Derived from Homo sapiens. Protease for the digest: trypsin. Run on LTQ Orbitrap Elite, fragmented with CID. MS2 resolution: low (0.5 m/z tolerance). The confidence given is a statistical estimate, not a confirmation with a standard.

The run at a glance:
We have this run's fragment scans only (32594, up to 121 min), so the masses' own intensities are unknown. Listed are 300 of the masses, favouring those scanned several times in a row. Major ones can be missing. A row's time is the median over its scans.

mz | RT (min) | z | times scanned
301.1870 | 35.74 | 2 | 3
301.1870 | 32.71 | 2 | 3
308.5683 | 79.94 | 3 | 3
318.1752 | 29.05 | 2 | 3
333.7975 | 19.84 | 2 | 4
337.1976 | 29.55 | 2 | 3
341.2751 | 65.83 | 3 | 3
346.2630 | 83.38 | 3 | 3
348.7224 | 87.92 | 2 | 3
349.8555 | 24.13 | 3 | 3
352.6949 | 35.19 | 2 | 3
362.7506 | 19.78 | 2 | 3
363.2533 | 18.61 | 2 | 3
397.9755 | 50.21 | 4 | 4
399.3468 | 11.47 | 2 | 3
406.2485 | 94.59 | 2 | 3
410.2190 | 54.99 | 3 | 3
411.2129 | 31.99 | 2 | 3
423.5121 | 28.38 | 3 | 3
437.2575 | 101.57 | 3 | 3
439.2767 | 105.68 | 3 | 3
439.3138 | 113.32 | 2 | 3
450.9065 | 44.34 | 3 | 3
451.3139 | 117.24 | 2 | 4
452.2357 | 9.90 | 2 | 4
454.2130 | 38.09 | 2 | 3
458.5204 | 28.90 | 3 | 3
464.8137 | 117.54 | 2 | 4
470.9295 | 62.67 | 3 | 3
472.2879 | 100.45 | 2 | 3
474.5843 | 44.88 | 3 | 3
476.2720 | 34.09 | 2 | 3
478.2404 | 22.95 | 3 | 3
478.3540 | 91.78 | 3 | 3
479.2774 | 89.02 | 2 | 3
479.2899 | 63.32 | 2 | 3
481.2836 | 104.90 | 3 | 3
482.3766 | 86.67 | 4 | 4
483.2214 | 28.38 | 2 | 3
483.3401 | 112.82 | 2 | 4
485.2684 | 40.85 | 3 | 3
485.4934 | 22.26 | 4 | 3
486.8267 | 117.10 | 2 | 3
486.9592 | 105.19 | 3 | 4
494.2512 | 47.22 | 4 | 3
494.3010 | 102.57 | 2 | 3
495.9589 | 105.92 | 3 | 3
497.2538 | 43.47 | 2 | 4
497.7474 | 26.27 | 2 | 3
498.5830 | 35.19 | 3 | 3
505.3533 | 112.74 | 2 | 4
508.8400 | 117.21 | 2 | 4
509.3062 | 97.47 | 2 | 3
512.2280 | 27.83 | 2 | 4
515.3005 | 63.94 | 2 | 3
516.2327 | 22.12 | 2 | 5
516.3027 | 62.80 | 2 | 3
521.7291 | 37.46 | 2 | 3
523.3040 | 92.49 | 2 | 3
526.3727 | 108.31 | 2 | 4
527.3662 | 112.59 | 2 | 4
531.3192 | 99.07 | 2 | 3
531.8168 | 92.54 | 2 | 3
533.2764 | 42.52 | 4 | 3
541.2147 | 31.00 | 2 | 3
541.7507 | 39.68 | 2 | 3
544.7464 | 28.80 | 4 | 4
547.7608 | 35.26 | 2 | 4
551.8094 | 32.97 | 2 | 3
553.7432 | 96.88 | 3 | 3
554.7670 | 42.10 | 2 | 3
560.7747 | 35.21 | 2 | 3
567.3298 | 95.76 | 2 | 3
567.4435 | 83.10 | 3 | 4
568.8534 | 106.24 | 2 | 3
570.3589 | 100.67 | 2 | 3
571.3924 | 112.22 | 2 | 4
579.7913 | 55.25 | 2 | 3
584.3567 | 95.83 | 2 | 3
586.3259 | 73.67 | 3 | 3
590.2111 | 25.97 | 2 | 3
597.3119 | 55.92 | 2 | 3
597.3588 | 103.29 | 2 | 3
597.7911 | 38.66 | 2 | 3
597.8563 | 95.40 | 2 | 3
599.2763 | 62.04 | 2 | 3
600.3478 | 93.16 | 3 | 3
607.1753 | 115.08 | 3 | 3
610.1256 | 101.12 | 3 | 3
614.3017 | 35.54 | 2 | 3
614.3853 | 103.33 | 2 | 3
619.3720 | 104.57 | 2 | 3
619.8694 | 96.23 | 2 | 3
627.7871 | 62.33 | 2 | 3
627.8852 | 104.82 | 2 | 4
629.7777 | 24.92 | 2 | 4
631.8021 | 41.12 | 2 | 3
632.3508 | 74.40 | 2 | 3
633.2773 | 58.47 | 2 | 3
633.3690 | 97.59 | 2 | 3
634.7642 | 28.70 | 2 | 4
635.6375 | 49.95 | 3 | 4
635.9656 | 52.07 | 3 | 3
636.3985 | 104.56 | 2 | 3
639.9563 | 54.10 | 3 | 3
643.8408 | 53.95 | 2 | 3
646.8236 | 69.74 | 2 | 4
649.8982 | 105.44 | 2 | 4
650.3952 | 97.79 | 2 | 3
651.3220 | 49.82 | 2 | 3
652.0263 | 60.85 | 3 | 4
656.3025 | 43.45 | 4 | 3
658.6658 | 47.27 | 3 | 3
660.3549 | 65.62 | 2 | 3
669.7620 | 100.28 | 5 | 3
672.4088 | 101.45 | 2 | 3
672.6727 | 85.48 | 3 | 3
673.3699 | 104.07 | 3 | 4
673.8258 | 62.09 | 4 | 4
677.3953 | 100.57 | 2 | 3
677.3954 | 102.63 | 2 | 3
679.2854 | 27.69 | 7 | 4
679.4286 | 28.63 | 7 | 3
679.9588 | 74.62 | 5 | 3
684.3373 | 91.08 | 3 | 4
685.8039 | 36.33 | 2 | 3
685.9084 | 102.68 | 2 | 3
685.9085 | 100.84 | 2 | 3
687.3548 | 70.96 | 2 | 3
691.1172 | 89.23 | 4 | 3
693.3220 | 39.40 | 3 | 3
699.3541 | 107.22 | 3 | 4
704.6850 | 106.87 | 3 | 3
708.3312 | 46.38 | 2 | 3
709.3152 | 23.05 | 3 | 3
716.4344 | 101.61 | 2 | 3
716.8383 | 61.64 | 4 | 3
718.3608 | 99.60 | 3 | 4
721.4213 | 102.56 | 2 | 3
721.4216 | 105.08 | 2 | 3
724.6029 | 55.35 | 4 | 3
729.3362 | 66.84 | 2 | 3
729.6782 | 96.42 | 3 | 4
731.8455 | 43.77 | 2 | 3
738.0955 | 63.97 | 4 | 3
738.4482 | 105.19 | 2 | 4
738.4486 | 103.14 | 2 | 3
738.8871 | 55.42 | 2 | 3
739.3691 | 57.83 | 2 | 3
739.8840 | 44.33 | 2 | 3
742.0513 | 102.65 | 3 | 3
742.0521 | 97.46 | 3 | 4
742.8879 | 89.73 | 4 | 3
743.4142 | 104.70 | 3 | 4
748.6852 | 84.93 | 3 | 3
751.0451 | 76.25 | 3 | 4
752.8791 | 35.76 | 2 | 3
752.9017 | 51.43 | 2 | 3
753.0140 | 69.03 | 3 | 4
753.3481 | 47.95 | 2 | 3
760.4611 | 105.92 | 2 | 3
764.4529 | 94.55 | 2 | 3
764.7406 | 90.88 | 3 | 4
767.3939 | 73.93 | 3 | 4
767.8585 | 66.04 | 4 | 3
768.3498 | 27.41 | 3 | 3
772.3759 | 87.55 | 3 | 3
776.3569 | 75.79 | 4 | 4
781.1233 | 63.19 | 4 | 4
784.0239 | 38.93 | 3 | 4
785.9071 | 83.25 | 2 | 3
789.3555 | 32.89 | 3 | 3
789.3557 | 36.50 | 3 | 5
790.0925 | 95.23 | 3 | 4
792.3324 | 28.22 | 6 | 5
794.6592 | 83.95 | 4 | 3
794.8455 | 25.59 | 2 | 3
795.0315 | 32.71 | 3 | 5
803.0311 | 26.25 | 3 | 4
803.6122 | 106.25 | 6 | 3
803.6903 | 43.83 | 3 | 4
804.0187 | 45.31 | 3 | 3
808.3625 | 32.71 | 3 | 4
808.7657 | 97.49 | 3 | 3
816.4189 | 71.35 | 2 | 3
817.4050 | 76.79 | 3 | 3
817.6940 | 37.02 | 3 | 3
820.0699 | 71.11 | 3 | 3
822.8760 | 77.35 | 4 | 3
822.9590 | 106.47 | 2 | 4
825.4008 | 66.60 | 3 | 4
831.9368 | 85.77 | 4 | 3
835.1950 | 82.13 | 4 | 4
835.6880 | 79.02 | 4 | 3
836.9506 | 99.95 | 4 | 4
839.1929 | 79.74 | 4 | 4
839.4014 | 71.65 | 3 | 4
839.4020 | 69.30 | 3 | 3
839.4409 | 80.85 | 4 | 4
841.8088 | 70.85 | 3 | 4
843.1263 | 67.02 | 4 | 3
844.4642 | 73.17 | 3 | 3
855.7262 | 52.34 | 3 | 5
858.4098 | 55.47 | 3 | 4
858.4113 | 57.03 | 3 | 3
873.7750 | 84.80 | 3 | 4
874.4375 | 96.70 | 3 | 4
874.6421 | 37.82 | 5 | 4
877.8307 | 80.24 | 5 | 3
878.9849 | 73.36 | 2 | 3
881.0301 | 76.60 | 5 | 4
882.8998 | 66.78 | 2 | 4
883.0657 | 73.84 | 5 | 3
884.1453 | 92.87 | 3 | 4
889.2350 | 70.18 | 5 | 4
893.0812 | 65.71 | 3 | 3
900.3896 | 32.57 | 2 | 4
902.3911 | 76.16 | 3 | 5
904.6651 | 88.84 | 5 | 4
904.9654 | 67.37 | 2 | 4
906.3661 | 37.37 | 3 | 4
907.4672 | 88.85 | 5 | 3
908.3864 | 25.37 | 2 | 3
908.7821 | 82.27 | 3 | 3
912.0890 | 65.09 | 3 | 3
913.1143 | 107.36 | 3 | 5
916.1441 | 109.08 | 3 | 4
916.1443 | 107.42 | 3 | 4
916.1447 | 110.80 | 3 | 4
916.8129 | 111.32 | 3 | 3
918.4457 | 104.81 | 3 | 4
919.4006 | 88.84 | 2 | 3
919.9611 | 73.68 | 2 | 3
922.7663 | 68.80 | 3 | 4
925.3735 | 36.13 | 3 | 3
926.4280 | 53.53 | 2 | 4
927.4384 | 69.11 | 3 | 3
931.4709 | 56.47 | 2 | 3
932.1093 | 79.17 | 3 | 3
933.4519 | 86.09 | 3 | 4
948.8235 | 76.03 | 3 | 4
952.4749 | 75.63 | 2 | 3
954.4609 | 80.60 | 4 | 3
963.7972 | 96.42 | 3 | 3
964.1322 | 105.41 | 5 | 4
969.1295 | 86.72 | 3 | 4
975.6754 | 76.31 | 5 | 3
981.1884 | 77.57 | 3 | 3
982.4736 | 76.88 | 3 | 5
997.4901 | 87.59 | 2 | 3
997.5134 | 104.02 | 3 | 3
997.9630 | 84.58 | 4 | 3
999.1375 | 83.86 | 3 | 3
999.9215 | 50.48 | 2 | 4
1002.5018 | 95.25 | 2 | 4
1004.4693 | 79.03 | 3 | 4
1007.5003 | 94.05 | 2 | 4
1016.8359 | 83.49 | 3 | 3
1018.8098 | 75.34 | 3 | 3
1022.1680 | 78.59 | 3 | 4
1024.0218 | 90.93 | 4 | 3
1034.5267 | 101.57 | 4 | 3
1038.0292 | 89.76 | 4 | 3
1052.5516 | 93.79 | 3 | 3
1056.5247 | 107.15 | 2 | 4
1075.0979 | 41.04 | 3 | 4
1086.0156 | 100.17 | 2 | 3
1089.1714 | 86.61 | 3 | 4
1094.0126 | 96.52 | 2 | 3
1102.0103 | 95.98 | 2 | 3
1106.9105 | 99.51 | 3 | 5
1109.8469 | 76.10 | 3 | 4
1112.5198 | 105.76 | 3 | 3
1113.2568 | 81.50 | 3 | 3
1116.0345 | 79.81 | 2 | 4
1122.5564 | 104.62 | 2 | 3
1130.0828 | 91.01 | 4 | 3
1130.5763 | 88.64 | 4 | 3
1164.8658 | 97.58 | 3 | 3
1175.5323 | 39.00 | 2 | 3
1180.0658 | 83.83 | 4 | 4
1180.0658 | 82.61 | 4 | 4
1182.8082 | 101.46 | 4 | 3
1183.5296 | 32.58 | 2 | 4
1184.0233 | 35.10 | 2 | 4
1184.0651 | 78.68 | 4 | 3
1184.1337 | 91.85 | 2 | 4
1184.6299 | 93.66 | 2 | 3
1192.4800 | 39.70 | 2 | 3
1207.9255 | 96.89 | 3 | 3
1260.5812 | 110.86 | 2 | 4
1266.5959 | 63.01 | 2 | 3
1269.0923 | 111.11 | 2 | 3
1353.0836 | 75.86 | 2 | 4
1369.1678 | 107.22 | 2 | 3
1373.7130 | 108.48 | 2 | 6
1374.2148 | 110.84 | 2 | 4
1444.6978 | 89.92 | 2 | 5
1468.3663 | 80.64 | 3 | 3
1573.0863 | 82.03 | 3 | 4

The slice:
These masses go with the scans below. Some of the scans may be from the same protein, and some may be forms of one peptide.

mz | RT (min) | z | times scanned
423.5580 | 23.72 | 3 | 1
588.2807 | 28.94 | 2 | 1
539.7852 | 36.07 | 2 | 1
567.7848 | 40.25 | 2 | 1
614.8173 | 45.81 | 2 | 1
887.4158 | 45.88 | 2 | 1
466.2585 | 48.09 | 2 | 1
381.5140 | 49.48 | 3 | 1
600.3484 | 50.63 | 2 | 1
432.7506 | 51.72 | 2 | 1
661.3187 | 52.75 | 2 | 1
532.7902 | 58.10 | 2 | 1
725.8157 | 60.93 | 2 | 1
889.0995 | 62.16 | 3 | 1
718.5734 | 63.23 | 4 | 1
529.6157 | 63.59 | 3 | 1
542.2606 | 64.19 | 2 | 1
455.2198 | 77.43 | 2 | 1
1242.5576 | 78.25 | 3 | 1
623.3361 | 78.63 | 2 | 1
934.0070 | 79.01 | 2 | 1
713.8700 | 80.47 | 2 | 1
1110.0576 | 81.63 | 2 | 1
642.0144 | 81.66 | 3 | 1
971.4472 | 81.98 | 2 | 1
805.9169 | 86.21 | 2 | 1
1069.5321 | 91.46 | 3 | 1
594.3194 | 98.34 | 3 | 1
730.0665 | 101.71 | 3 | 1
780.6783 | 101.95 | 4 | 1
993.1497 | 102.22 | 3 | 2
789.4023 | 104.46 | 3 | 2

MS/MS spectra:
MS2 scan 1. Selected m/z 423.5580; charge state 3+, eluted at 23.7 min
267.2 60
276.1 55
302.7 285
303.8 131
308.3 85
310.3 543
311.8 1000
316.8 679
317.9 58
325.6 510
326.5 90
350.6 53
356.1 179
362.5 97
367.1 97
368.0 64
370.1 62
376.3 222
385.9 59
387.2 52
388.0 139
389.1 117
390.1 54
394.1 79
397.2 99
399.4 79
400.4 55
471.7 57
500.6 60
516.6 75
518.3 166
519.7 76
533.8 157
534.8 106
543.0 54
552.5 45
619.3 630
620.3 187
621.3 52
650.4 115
Explained peaks:
y6++: 310.3
b6-H2O++: 316.8
b6++: 325.6
y10+++: 362.5
b7++: 376.3
y5: 518.3
b10++ or y10-H2O++: 533.8
y10++: 543.0
y6: 619.3
y6 iso1: 620.3
b6: 650.4
Assignment: ALHQTVTEANGK
P(correct): 0.99

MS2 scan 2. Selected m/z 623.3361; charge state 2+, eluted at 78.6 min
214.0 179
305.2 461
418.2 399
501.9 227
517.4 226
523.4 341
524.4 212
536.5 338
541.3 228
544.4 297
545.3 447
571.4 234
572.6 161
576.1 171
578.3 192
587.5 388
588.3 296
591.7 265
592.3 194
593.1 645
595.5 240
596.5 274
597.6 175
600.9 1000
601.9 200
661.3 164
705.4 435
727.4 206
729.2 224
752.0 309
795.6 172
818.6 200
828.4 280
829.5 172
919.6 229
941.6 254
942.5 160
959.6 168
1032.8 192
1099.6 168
Explained peaks:
y3: 305.2
y4: 418.2
y9++: 501.9
y5: 517.4
y10++: 545.3
b6: 729.2
b7: 828.4
b7 iso1: 829.5
b8: 941.6
b8 iso1: 942.5
b10: 1099.6
Assignment: (carb)-LSQDEIVLGTK
P(correct): 0.85

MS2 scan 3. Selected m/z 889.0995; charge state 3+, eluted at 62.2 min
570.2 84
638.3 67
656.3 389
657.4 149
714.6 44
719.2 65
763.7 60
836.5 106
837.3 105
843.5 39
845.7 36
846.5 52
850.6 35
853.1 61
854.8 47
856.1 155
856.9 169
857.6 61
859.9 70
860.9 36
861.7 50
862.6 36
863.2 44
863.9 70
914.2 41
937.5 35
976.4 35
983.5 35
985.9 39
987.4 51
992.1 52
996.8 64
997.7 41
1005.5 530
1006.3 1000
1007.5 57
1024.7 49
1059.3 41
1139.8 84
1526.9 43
Explained peaks:
y12++: 570.2
b7-H2O: 638.3
b7: 656.3
y9: 843.5
b9: 850.6
y12: 1139.8
b17: 1526.9
Assignment: GVADDVVPPGPGPAPEAPAQEGPGSGSPR
P(correct): 0.90

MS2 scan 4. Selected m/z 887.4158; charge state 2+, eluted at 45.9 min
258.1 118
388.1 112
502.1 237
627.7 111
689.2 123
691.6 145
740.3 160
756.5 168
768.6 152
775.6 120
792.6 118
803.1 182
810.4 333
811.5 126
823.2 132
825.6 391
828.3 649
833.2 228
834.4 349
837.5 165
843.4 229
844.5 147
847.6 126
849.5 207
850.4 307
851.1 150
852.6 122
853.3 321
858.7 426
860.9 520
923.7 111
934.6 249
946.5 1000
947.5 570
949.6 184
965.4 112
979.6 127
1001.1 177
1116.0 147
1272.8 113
Explained peaks:
b4: 502.1
y8: 792.6
b7-H2O: 810.4
b7-H2O iso1: 811.5
b7: 828.3
y9: 849.5
y10: 946.5
y10 iso1: 947.5
b9-NH3: 965.4
y13: 1272.8
Assignment: (cam)-SVEEPTQPGGTGLSDSR
P(correct): 0.30

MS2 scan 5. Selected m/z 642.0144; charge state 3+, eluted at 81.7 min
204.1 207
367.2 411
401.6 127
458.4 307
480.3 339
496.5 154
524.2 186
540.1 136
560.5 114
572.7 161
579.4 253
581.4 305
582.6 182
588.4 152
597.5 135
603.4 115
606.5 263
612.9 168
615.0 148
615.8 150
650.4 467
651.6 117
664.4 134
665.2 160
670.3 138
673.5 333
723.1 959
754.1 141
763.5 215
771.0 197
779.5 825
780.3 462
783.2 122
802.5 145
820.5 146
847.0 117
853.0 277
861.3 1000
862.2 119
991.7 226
Explained peaks:
y2 or b3++: 204.1
y3: 367.2
b9-H2O++: 458.4
y4: 480.3
y9++: 496.5
b10++: 524.2
y5: 579.4
b11++: 581.4
y11++: 603.4
y6: 650.4
y6 iso1: 651.6
b13-H2O++: 664.4
b13++: 673.5
b14++: 723.1
y7: 763.5
b15++: 779.5
b8-H2O: 802.5
b8: 820.5
b16++: 861.3
y9: 991.7
Assignment: (cam)-DHPAVAATLNNLAVLYGK
P(correct): 0.30
Alternatives: DH(cam)PAVAATLNNLAVLYGK - 0.20; D(cam)HPAVAATLNNLAVLYGK - 0.05
Positional isomers that this scan does not fully resolve.

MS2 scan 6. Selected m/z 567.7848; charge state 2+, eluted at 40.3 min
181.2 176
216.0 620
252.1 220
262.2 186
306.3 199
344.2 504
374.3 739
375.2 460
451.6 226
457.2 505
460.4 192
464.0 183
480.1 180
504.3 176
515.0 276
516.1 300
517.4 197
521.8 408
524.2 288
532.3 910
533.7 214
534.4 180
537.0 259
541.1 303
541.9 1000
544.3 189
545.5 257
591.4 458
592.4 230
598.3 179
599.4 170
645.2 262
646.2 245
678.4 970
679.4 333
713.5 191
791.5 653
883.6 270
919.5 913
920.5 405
Explained peaks:
b2: 216.0
y2: 262.2
b3: 344.2
b4: 457.2
y8++: 460.4
y4: 504.3
y9++: 524.2
b5: 544.3
y5: 591.4
y5 iso1: 592.4
y6: 678.4
y6 iso1: 679.4
y7: 791.5
y8: 919.5
y8 iso1: 920.5
Assignment: SQQLSSELDK
P(correct): 0.99

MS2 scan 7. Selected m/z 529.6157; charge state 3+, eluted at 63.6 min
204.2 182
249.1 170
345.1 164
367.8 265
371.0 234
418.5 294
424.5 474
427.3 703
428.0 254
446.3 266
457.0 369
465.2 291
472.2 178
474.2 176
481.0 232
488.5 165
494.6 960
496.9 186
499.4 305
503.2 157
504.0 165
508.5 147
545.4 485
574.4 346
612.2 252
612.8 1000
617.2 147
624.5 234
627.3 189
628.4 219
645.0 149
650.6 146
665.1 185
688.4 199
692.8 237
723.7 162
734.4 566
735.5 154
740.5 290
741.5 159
Explained peaks:
y2: 204.2
y6++: 367.8
b7++: 371.0
y7++: 424.5
b8++: 427.3
y4: 446.3
y8++: 481.0
y5: 574.4
b6: 627.3
b11++: 628.4
b12++: 692.8
y6: 734.4
y6 iso1: 735.5
b7: 740.5
b7 iso1: 741.5
Assignment: QLSNLALLC(cam)QNQGK
P(correct): 0.90

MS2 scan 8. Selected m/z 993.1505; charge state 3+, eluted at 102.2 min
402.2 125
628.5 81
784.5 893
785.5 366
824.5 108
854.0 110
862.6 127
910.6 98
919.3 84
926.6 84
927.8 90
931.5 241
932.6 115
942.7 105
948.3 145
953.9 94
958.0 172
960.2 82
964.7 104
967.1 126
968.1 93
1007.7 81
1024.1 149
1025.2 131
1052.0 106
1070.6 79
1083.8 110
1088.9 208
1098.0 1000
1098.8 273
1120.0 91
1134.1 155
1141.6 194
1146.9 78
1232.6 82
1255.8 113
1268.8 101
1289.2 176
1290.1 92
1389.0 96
Explained peaks:
y4: 402.2
y12++: 628.5
y8: 784.5
y8 iso1: 785.5
b17++: 919.3
y9: 931.5
y9 iso1: 932.6
b19++: 1024.1
b20++: 1098.0
y11: 1141.6
y12: 1255.8
b13 or y24++: 1268.8
Assignment: SPQELDQGTGAALC(cam)FFNPLFPGDLGPTK
P(correct): 0.60

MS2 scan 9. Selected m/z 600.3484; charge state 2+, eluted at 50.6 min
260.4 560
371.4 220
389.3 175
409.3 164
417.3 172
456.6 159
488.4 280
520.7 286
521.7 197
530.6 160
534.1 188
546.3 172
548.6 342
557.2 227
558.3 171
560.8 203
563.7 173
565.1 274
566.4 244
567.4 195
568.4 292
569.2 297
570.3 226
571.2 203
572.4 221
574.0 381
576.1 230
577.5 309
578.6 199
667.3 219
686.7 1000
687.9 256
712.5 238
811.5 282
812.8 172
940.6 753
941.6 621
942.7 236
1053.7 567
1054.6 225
Explained peaks:
y2: 260.4
y3-H2O: 371.4
y3: 389.3
y4: 488.4
b4-H2O: 566.4
b5: 712.5
b6: 811.5
b7: 940.6
b8: 1053.7
b8 iso1: 1054.6
Assignment: RLWQQVELK
P(correct): 0.98

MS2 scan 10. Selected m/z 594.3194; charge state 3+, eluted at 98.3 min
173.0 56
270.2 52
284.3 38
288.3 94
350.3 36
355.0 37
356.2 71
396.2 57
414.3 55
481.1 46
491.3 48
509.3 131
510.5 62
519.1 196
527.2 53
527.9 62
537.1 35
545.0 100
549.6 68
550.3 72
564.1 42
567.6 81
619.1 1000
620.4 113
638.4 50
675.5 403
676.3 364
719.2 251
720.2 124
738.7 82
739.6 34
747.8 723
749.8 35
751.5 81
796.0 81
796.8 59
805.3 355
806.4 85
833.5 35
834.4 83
Explained peaks:
b2: 173.0
b3-H2O: 270.2
y2: 284.3
b3: 288.3
b5-H2O: 414.3
y9++: 519.1
y11++: 619.1
y5-H2O: 620.4
y5: 638.4
y12++: 675.5
y13++: 719.2
y14-H2O++: 738.7
y14++: 747.8
y6: 751.5
y15-H2O++: 796.0
y15++: 805.3
Assignment: N(deam)GDGSLSIGEVLQLLHK
P(correct): 0.95

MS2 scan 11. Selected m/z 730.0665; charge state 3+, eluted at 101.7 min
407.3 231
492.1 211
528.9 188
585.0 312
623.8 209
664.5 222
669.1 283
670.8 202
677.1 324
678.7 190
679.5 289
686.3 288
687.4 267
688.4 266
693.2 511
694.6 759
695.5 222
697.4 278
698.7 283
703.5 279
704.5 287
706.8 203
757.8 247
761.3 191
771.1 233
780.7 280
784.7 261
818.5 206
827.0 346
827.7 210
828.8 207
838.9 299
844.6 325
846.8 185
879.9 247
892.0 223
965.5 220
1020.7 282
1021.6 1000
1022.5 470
Explained peaks:
y3: 407.3
b10++: 585.0
y10++: 623.8
y6-NH3 or b13-H2O++: 761.3
b14++: 827.0
y14++: 838.9
b16++: 965.5
y8: 1020.7
b17++: 1021.6
Assignment: (carb)-VELQSKVDLLNQEIEFLK
P(correct): 0.35

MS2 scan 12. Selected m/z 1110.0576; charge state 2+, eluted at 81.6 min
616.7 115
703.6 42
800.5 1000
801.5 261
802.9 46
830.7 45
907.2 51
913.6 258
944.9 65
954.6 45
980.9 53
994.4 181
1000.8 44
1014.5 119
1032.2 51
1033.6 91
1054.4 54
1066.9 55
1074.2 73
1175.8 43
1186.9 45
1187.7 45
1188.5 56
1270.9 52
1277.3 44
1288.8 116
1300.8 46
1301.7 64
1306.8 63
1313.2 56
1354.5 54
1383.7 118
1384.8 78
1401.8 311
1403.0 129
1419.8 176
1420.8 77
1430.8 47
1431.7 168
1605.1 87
Explained peaks:
y6: 703.6
y7: 800.5
y7 iso1: 801.5
y15++: 802.9
y8: 913.6
y9: 1014.5
b10: 1033.6
y11: 1186.9
b12-H2O: 1187.7
b13-H2O: 1288.8
y12: 1301.7
b13: 1306.8
b14-H2O: 1401.8
b14-H2O iso1: 1403.0
b14: 1419.8
b14 iso1: 1420.8
y13: 1430.8
y15: 1605.1
Assignment: LDLSSVSSEDATTLPSPQMLK
P(correct): 0.90

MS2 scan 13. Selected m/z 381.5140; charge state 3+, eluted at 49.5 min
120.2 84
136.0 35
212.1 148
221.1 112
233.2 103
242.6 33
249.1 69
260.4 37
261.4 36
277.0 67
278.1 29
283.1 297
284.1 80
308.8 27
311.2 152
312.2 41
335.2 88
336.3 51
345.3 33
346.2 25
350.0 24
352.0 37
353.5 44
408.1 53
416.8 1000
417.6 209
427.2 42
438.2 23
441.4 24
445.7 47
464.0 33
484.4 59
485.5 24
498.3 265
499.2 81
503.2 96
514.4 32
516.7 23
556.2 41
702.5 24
Explained peaks:
imm F: 120.2
imm Y: 136.0
y3++: 221.1
a2: 283.1
b2: 311.2
y5++: 335.2
y6++: 416.8
y3: 441.4
y7++: 498.3
y4: 556.2
Assignment: FYYLDEHR
P(correct): 0.99

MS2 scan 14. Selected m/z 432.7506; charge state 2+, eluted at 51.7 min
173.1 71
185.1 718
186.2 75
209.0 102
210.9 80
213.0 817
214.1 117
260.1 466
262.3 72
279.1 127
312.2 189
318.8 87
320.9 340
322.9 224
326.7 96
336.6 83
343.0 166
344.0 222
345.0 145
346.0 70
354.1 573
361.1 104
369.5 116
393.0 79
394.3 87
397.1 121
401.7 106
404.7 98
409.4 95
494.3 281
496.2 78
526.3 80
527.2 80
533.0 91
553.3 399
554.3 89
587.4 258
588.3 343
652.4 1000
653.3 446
Explained peaks:
a2: 185.1
b2: 213.0
y2: 262.3
b3: 312.2
y6++: 326.7
y3: 409.4
y4: 496.2
y5: 553.3
y5 iso1: 554.3
y6: 652.4
y6 iso1: 653.3
Assignment: LVVGSFSR
P(correct): 0.99

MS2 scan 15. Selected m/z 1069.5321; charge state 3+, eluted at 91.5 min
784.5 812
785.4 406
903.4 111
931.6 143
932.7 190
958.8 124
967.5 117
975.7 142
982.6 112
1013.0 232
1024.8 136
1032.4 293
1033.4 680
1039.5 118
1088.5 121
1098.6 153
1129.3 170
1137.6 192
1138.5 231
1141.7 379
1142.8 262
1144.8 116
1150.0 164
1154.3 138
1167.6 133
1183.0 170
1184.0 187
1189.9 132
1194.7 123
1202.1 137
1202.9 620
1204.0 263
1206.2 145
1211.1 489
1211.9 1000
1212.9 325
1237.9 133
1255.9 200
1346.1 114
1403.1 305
Explained peaks:
y8: 784.5
y8 iso1: 785.4
y9: 931.6
b18++: 975.7
b21++: 1137.6
y11: 1141.7
y11 iso1: 1142.8
b22++: 1211.1
y12-H2O: 1237.9
y12: 1255.9
y13: 1403.1
Assignment: ARSPQELDQGTGAALC(cam)FFNPLFPGDLGPTK isolated at M+2
P(correct): 0.90

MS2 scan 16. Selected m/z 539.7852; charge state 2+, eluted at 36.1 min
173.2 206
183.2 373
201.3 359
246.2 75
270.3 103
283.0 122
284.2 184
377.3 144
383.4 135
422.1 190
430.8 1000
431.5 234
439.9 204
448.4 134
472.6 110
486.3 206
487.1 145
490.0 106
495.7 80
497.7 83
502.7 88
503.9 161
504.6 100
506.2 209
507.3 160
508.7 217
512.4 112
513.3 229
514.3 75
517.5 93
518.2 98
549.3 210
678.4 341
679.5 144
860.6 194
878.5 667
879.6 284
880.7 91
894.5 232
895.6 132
Explained peaks:
a2: 173.2
b2-H2O: 183.2
b2: 201.3
b3-H2O: 270.3
y3: 377.3
b4-H2O: 383.4
y8-H2O++: 430.8
y8++: 439.9
y4: 448.4
b5-H2O: 512.4
y5: 549.3
y6: 678.4
y6 iso1: 679.5
y8-H2O: 860.6
y8: 878.5
y8 iso1: 879.6
Assignment: VTSLETATEK
P(correct): 0.99

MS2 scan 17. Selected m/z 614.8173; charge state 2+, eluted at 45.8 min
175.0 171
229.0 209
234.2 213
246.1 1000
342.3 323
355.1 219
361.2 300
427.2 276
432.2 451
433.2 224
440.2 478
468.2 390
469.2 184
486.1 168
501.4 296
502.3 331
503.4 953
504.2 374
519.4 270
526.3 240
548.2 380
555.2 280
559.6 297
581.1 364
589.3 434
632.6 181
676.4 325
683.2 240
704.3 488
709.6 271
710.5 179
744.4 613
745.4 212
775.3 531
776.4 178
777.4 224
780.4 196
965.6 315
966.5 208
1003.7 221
Explained peaks:
y1: 175.0
y2-NH3: 229.0
y2: 246.1
b3-NH3: 355.1
y3: 361.2
y4: 432.2
b4-NH3: 468.2
y5: 503.4
y5 iso1: 504.2
y7: 744.4
y7 iso1: 745.4
b7-NH3: 780.4
Assignment: QENIQLAADAR
P(correct): 0.99

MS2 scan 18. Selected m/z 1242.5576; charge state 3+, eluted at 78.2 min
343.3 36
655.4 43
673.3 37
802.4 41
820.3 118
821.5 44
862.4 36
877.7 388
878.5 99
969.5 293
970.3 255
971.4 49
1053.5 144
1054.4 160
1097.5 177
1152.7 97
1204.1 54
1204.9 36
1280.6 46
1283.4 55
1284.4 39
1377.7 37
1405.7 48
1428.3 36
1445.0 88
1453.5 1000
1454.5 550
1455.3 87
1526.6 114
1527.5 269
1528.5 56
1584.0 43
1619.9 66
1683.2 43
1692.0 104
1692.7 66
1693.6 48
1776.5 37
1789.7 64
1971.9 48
Explained peaks:
y3: 343.3
b6-H2O: 655.4
b6: 673.3
b7-H2O: 802.4
b7: 820.3
b7 iso1: 821.5
y8: 862.4
y18++: 877.7
y20++: 969.5
y22++: 1053.5
b20-H2O++: 1054.4
y23++: 1097.5
y35+++: 1204.1
y26++: 1283.4
y29-NH3++: 1445.0
y29++: 1453.5
y30++: 1526.6
b14: 1619.9
b33++: 1692.0
b18: 1971.9
Assignment: DTLDDLFPNEDEQSPAPSPGGGDVSGQHGGYEIPAR isolated at M+1
P(correct): 0.55
Alternatives: DTLDDLFPN(deam)EDEQSPAPSPGGGDVSGQHGGYEIPAR - 0.15; DTLDDLFPNEDEQSPAPSPGGGDVSGQ(deam)HGGYEIPAR - 0.10; DTLDDLFPNEDEQ(deam)SPAPSPGGGDVSGQHGGYEIPAR - 0.05

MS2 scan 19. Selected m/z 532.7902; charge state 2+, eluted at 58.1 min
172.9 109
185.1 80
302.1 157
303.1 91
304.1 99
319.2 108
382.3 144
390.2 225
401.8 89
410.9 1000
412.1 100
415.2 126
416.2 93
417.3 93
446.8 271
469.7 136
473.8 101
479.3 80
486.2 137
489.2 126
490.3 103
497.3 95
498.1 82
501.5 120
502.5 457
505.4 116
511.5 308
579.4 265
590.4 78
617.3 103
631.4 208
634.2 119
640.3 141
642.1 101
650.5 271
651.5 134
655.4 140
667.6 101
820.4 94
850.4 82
Explained peaks:
b1: 172.9
b2: 302.1
y6++: 382.3
b3: 415.2
y7++: 446.8
b4: 486.2
y4: 579.4
b5-H2O: 631.4
y5: 650.5
y5 iso1: 651.5
Assignment: (carb)-EELAYLRK
P(correct): 0.90

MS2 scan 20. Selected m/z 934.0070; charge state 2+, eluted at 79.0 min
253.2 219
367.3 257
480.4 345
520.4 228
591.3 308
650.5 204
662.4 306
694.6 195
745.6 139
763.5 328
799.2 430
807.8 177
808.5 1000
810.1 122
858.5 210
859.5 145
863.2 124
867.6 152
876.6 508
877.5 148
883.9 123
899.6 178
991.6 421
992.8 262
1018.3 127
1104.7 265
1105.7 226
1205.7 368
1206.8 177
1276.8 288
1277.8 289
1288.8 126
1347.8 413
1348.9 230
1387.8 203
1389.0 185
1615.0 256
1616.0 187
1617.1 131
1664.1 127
Explained peaks:
b2: 253.2
y3: 367.3
y4: 480.4
b5: 520.4
b6: 591.3
y6: 650.5
b7: 662.4
b14++: 694.6
y7-H2O: 745.6
b8 or y7: 763.5
y16-H2O++: 799.2
b9-H2O: 858.5
b9-H2O iso1: 859.5
y17-H2O++: 867.6
b9: 876.6
y9: 991.6
y9 iso1: 992.8
y10: 1104.7
y10 iso1: 1105.7
y11: 1205.7
y11 iso1: 1206.8
y12: 1276.8
y12 iso1: 1277.8
b13: 1288.8
y13: 1347.8
y13 iso1: 1348.9
b14: 1387.8
b14 iso1: 1389.0
y16: 1615.0
y16 iso1: 1616.0
b16: 1664.1
Assignment: DHPAVAATLNNLAVLYGK
P(correct): 0.99

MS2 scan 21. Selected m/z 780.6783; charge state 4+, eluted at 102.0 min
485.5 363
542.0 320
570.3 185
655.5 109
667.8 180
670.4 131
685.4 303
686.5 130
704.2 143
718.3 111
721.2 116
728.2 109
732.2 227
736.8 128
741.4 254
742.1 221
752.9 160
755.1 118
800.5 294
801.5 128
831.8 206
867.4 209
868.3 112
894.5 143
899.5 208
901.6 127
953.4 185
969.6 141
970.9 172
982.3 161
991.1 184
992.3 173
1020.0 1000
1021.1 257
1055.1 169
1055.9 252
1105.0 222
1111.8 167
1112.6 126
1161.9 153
Explained peaks:
b9++ or y9++: 485.5
b10++: 542.0
b11++: 570.3
b6 or b13++: 670.4
b8-H2O: 894.5
y9 or b9: 969.6
y19++: 991.1
y20++: 1020.0
y22++: 1105.0
Assignment: RSLEAIELGLGEAQVILALSSHLGAVESEK
P(correct): 0.90

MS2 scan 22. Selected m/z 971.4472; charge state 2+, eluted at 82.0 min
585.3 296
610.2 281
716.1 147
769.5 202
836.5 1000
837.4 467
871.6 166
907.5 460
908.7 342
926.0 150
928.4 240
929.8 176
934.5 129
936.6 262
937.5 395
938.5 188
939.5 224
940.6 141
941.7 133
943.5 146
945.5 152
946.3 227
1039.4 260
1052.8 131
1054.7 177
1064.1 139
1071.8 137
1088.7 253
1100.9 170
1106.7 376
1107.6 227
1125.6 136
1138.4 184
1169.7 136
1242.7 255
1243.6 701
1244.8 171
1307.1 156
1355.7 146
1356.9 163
Explained peaks:
y11++: 585.3
y8: 836.5
y8 iso1: 837.4
y17++: 871.6
y9: 907.5
y10: 1054.7
b11-H2O: 1088.7
b11: 1106.7
b11 iso1: 1107.6
y11: 1169.7
y13: 1355.7
Assignment: SLGDLTADDFAPSFEGGSR
P(correct): 0.90

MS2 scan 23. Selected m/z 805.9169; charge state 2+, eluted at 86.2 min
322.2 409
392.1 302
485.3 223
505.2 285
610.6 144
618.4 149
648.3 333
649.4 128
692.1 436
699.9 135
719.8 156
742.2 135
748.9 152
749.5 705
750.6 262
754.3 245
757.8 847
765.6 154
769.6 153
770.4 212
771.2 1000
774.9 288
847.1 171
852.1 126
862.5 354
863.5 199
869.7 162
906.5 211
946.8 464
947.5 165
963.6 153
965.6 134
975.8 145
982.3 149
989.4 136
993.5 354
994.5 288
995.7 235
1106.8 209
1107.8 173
Explained peaks:
b3: 392.1
y4: 485.3
b4: 505.2
y10++: 610.6
b5: 618.4
y5: 648.3
y5 iso1: 649.4
y11++: 692.1
y6 or b6: 749.5
y7: 862.5
y7 iso1: 863.5
b8: 963.6
y8: 993.5
Assignment: DLYLLMLTYSNHK
P(correct): 0.99

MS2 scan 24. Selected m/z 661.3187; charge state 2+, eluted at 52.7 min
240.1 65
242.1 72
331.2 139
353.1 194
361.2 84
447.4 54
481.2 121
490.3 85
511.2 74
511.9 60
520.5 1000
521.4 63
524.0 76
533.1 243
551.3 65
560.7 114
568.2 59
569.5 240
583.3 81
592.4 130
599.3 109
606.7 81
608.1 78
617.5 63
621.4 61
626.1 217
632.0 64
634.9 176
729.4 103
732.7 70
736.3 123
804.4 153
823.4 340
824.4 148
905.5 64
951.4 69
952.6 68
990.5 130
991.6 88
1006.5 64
Explained peaks:
b2-H2O: 240.1
y2-H2O: 242.1
b3-H2O: 353.1
y3: 361.2
b4-H2O: 481.2
y4: 490.3
y9++: 533.1
b5-H2O: 568.2
y5: 621.4
y6: 736.3
a7: 804.4
y7: 823.4
y7 iso1: 824.4
y8: 951.4
Assignment: EQLQSDMETLK
P(correct): 0.99

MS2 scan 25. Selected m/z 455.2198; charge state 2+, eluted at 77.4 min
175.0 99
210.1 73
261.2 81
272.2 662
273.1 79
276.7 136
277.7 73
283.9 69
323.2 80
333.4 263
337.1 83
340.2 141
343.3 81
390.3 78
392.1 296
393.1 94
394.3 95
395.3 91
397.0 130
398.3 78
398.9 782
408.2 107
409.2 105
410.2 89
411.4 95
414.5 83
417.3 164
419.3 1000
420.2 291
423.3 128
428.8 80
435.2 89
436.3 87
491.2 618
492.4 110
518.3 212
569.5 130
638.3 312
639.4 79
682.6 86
Explained peaks:
y1: 175.0
y2: 272.2
y5++: 333.4
b3: 392.1
b3 iso1: 393.1
y6++: 398.9
y3: 419.3
y3 iso1: 420.2
b4: 491.2
b4 iso1: 492.4
y4: 518.3
b5: 638.3
b5 iso1: 639.4
Assignment: (ac)-AMM(ox)VFPR
P(correct): 0.75
Alternatives: (ac)-AM(ox)MVFPR - 0.25
Positional isomers that this scan does not fully resolve.

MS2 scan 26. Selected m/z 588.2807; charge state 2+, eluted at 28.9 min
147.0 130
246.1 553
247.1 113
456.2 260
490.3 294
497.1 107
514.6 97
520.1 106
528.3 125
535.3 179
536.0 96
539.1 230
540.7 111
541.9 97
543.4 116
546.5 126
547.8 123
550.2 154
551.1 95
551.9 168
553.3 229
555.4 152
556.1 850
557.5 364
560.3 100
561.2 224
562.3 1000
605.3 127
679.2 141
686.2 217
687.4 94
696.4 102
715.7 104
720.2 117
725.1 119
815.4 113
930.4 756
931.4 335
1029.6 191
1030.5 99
Explained peaks:
y1: 147.0
y2: 246.1
b4: 456.2
y4: 490.3
b5-H2O: 553.3
y5: 605.3
b6: 686.2
b6 iso1: 687.4
y6: 720.2
b7: 815.4
b8: 930.4
b8 iso1: 931.4
Assignment: RALDDDEDVK
P(correct): 0.99

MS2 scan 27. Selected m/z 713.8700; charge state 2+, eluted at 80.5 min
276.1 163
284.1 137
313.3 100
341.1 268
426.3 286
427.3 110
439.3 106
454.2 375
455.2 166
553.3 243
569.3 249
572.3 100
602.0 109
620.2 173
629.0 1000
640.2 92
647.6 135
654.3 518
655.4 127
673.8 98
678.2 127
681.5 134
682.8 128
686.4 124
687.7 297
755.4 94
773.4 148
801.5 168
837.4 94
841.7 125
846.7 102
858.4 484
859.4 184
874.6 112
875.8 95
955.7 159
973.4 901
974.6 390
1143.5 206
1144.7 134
Explained peaks:
y2: 276.1
b3: 284.1
a4: 313.3
b4: 341.1
a5: 426.3
y3: 439.3
b5: 454.2
y4: 553.3
b6: 569.3
y10++: 572.3
y11++: 629.0
y5: 654.3
y5 iso1: 655.4
b8-H2O: 755.4
b8: 773.4
y7: 858.4
y7 iso1: 859.4
b9: 874.6
y8: 973.4
y8 iso1: 974.6
y10: 1143.5
y10 iso1: 1144.7
Assignment: GLLGIDGFTNYTR
P(correct): 0.99

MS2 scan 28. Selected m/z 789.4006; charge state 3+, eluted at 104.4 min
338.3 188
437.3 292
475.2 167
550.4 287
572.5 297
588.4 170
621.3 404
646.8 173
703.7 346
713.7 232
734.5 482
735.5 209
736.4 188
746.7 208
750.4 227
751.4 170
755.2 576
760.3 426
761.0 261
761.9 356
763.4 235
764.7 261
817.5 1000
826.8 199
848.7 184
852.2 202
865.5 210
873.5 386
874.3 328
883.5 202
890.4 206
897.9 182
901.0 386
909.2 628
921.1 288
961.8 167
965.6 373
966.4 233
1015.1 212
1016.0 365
Explained peaks:
y2: 338.3
y3: 437.3
y4: 550.4
b11-H2O++: 572.5
y5: 621.3
b12++: 646.8
b13++: 703.7
y6: 734.5
y6 iso1: 735.5
b14++: 760.3
b16++: 873.5
b8: 890.4
b17++: 909.2
y8: 961.8
b18++: 965.6
b19++: 1015.1
Assignment: (carb)-TSGHDHPDVATMLNILALVYR
P(correct): 0.30

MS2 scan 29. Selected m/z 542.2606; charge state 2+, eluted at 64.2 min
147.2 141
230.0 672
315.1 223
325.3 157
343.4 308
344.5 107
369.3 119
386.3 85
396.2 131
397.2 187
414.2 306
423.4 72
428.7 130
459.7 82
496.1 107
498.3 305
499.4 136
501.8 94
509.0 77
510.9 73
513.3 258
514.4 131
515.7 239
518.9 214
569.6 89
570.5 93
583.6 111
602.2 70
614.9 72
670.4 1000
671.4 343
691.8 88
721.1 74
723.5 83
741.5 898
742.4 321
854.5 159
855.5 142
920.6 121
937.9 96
Explained peaks:
y1: 147.2
b2: 230.0
a3: 315.1
b3-H2O: 325.3
b3: 343.4
a4: 386.3
b4-H2O: 396.2
b4-NH3: 397.2
b4: 414.2
y3: 423.4
y4: 583.6
y5: 670.4
y5 iso1: 671.4
y6-H2O: 723.5
y6: 741.5
y6 iso1: 742.4
y7: 854.5
b8-NH3: 920.6
Assignment: NN(deam)LASC(cam)YLK
P(correct): 0.55
Alternatives: N(deam)NLASC(cam)YLK - 0.45
Positional isomers that this scan does not fully resolve.

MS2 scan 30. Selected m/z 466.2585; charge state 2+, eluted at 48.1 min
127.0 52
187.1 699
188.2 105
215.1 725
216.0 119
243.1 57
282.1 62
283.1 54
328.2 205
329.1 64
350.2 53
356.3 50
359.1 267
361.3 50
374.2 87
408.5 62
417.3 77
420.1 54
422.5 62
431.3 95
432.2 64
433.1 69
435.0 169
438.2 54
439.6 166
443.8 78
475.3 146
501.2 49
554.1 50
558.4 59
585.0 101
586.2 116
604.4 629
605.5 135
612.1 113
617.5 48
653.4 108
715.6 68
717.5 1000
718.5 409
Explained peaks:
a2: 187.1
b2: 215.1
y2-H2O: 243.1
b3: 328.2
y3-H2O: 356.3
y6++: 359.1
y3: 374.2
y4: 475.3
y5: 604.4
y5 iso1: 605.5
b6-H2O: 653.4
y6: 717.5
y6 iso1: 718.5
Assignment: DVIETINK
P(correct): 0.99

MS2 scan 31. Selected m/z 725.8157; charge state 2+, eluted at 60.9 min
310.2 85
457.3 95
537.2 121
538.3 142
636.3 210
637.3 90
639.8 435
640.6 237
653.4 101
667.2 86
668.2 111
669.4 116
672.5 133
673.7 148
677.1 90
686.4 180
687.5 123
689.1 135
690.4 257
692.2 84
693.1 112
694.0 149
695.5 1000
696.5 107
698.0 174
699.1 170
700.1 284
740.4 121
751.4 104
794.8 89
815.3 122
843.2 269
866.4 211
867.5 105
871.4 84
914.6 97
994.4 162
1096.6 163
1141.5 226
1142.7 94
Explained peaks:
b2: 310.2
b3: 457.3
y4: 537.2
y5: 636.3
y5 iso1: 637.3
y10++: 639.8
y6: 751.4
b6: 815.3
y7: 866.4
y7 iso1: 867.5
y8: 994.4
y9: 1141.5
y9 iso1: 1142.7
Assignment: (carb)-EHFQDDVFNEK
P(correct): 0.85

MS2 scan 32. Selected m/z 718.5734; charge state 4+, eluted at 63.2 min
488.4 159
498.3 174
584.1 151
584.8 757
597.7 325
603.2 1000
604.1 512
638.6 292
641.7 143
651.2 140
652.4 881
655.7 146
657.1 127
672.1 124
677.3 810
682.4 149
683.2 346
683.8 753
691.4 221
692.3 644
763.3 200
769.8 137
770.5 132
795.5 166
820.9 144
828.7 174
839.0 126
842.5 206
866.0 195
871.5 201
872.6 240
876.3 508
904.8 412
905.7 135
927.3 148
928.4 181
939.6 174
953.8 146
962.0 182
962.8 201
Explained peaks:
b4: 488.4
b5: 603.2
b5 iso1: 604.1
y12++: 677.3
b6: 763.3
y16++: 876.3
y17++ or y24+++: 904.8
y18++: 962.0
Assignment: C(cam)VEVDC(cam)WDGPDGEPIVHHGYTLTSK
P(correct): 0.90

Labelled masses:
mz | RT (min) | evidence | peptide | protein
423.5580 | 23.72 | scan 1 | ALHQTVTEANGK | CCDC88C
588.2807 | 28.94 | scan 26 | RALDDDEDVK | ERCC5
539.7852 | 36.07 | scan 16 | VTSLETATEK | CCDC88C
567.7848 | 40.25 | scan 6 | SQQLSSELDK | CCDC88C
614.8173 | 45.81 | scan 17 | QENIQLAADAR | CCDC88C
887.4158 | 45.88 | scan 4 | (cam)-SVEEPTQPGGTGLSDSR (only a guess) | KLC2, if the peptide is right
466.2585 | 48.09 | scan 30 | DVIETINK | PLCH2
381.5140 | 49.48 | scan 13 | FYYLDEHR | PLCH2
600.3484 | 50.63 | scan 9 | RLWQQVELK | CCDC88C
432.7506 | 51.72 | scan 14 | LVVGSFSR | PLCH2
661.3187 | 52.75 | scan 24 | EQLQSDMETLK | CCDC88C
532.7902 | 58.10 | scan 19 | (carb)-EELAYLRK | KRT16 (or a close relative)
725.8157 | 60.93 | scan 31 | (carb)-EHFQDDVFNEK | NAMPT
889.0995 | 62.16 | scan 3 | GVADDVVPPGPGPAPEAPAQEGPGSGSPR | PLCH2
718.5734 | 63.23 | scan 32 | C(cam)VEVDC(cam)WDGPDGEPIVHHGYTLTSK | PLCH2
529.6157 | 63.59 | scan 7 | QLSNLALLC(cam)QNQGK | KLC2
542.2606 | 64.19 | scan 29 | NN(deam)LASC(cam)YLK (site uncertain) | KLC2 (or a close relative)
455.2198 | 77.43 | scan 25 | (ac)-AMM(ox)VFPR (site uncertain) | KLC2
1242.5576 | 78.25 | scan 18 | DTLDDLFPNEDEQSPAPSPGGGDVSGQHGGYEIPAR isolated at M+1 (modification uncertain) | KLC2
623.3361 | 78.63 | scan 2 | (carb)-LSQDEIVLGTK | KLC2
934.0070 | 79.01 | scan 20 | DHPAVAATLNNLAVLYGK | KLC2 (or a close relative)
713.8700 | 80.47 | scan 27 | GLLGIDGFTNYTR | PLCH2
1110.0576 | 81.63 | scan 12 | LDLSSVSSEDATTLPSPQMLK | PLCH2
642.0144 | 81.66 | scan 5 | (cam)-DHPAVAATLNNLAVLYGK (only a guess) | KLC2 (or a close relative), if the peptide is right
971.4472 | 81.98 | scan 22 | SLGDLTADDFAPSFEGGSR | PLCH2
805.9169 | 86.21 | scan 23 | DLYLLMLTYSNHK | PLCH2
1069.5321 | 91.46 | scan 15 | ARSPQELDQGTGAALC(cam)FFNPLFPGDLGPTK isolated at M+2 | RIN1
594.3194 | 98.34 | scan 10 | N(deam)GDGSLSIGEVLQLLHK | PLCH2
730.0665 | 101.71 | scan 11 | (carb)-VELQSKVDLLNQEIEFLK (only a guess) | KRT2 (or a close relative), if the peptide is right
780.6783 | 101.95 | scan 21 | RSLEAIELGLGEAQVILALSSHLGAVESEK | KLC2
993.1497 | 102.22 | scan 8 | SPQELDQGTGAALC(cam)FFNPLFPGDLGPTK (uncertain) | RIN1, if the peptide is right
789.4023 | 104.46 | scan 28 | (carb)-TSGHDHPDVATMLNILALVYR (only a guess) | KLC2 (or a close relative), if the peptide is right

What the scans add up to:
- Scans 1, 6, 9, 16, 17 and 24: 6 peptides of Protein Daple (CCDC88C, Q9P219). These scans cover residues 296-306, 539-549, 594-605, 651-660, 843-851 and 921-930 of its 2028 residues.
- Scans 2, 7, 18, 20, 21, 25 and 29: 7 peptides of Kinesin light chain 2 (KLC2, Q9H0B6). These scans cover residues 2-8, 12-22, 63-92, 162-197, 277-294, 326-339 and 370-378 of its 622 residues. 2 of the peptides could also come from a close relative. Scans 4, 5 and 28 may belong here too.
- Scans 3, 10, 12, 13, 14, 22, 23, 27, 30 and 32: 10 peptides of 1-phosphatidylinositol 4,5-bisphosphate phosphodiesterase eta-2 (PLCH2, O75038). These scans cover residues 68-75, 184-200, 243-255, 298-310, 369-393, 398-405, 443-463, 575-582, 958-986 and 1256-1274 of its 1416 residues.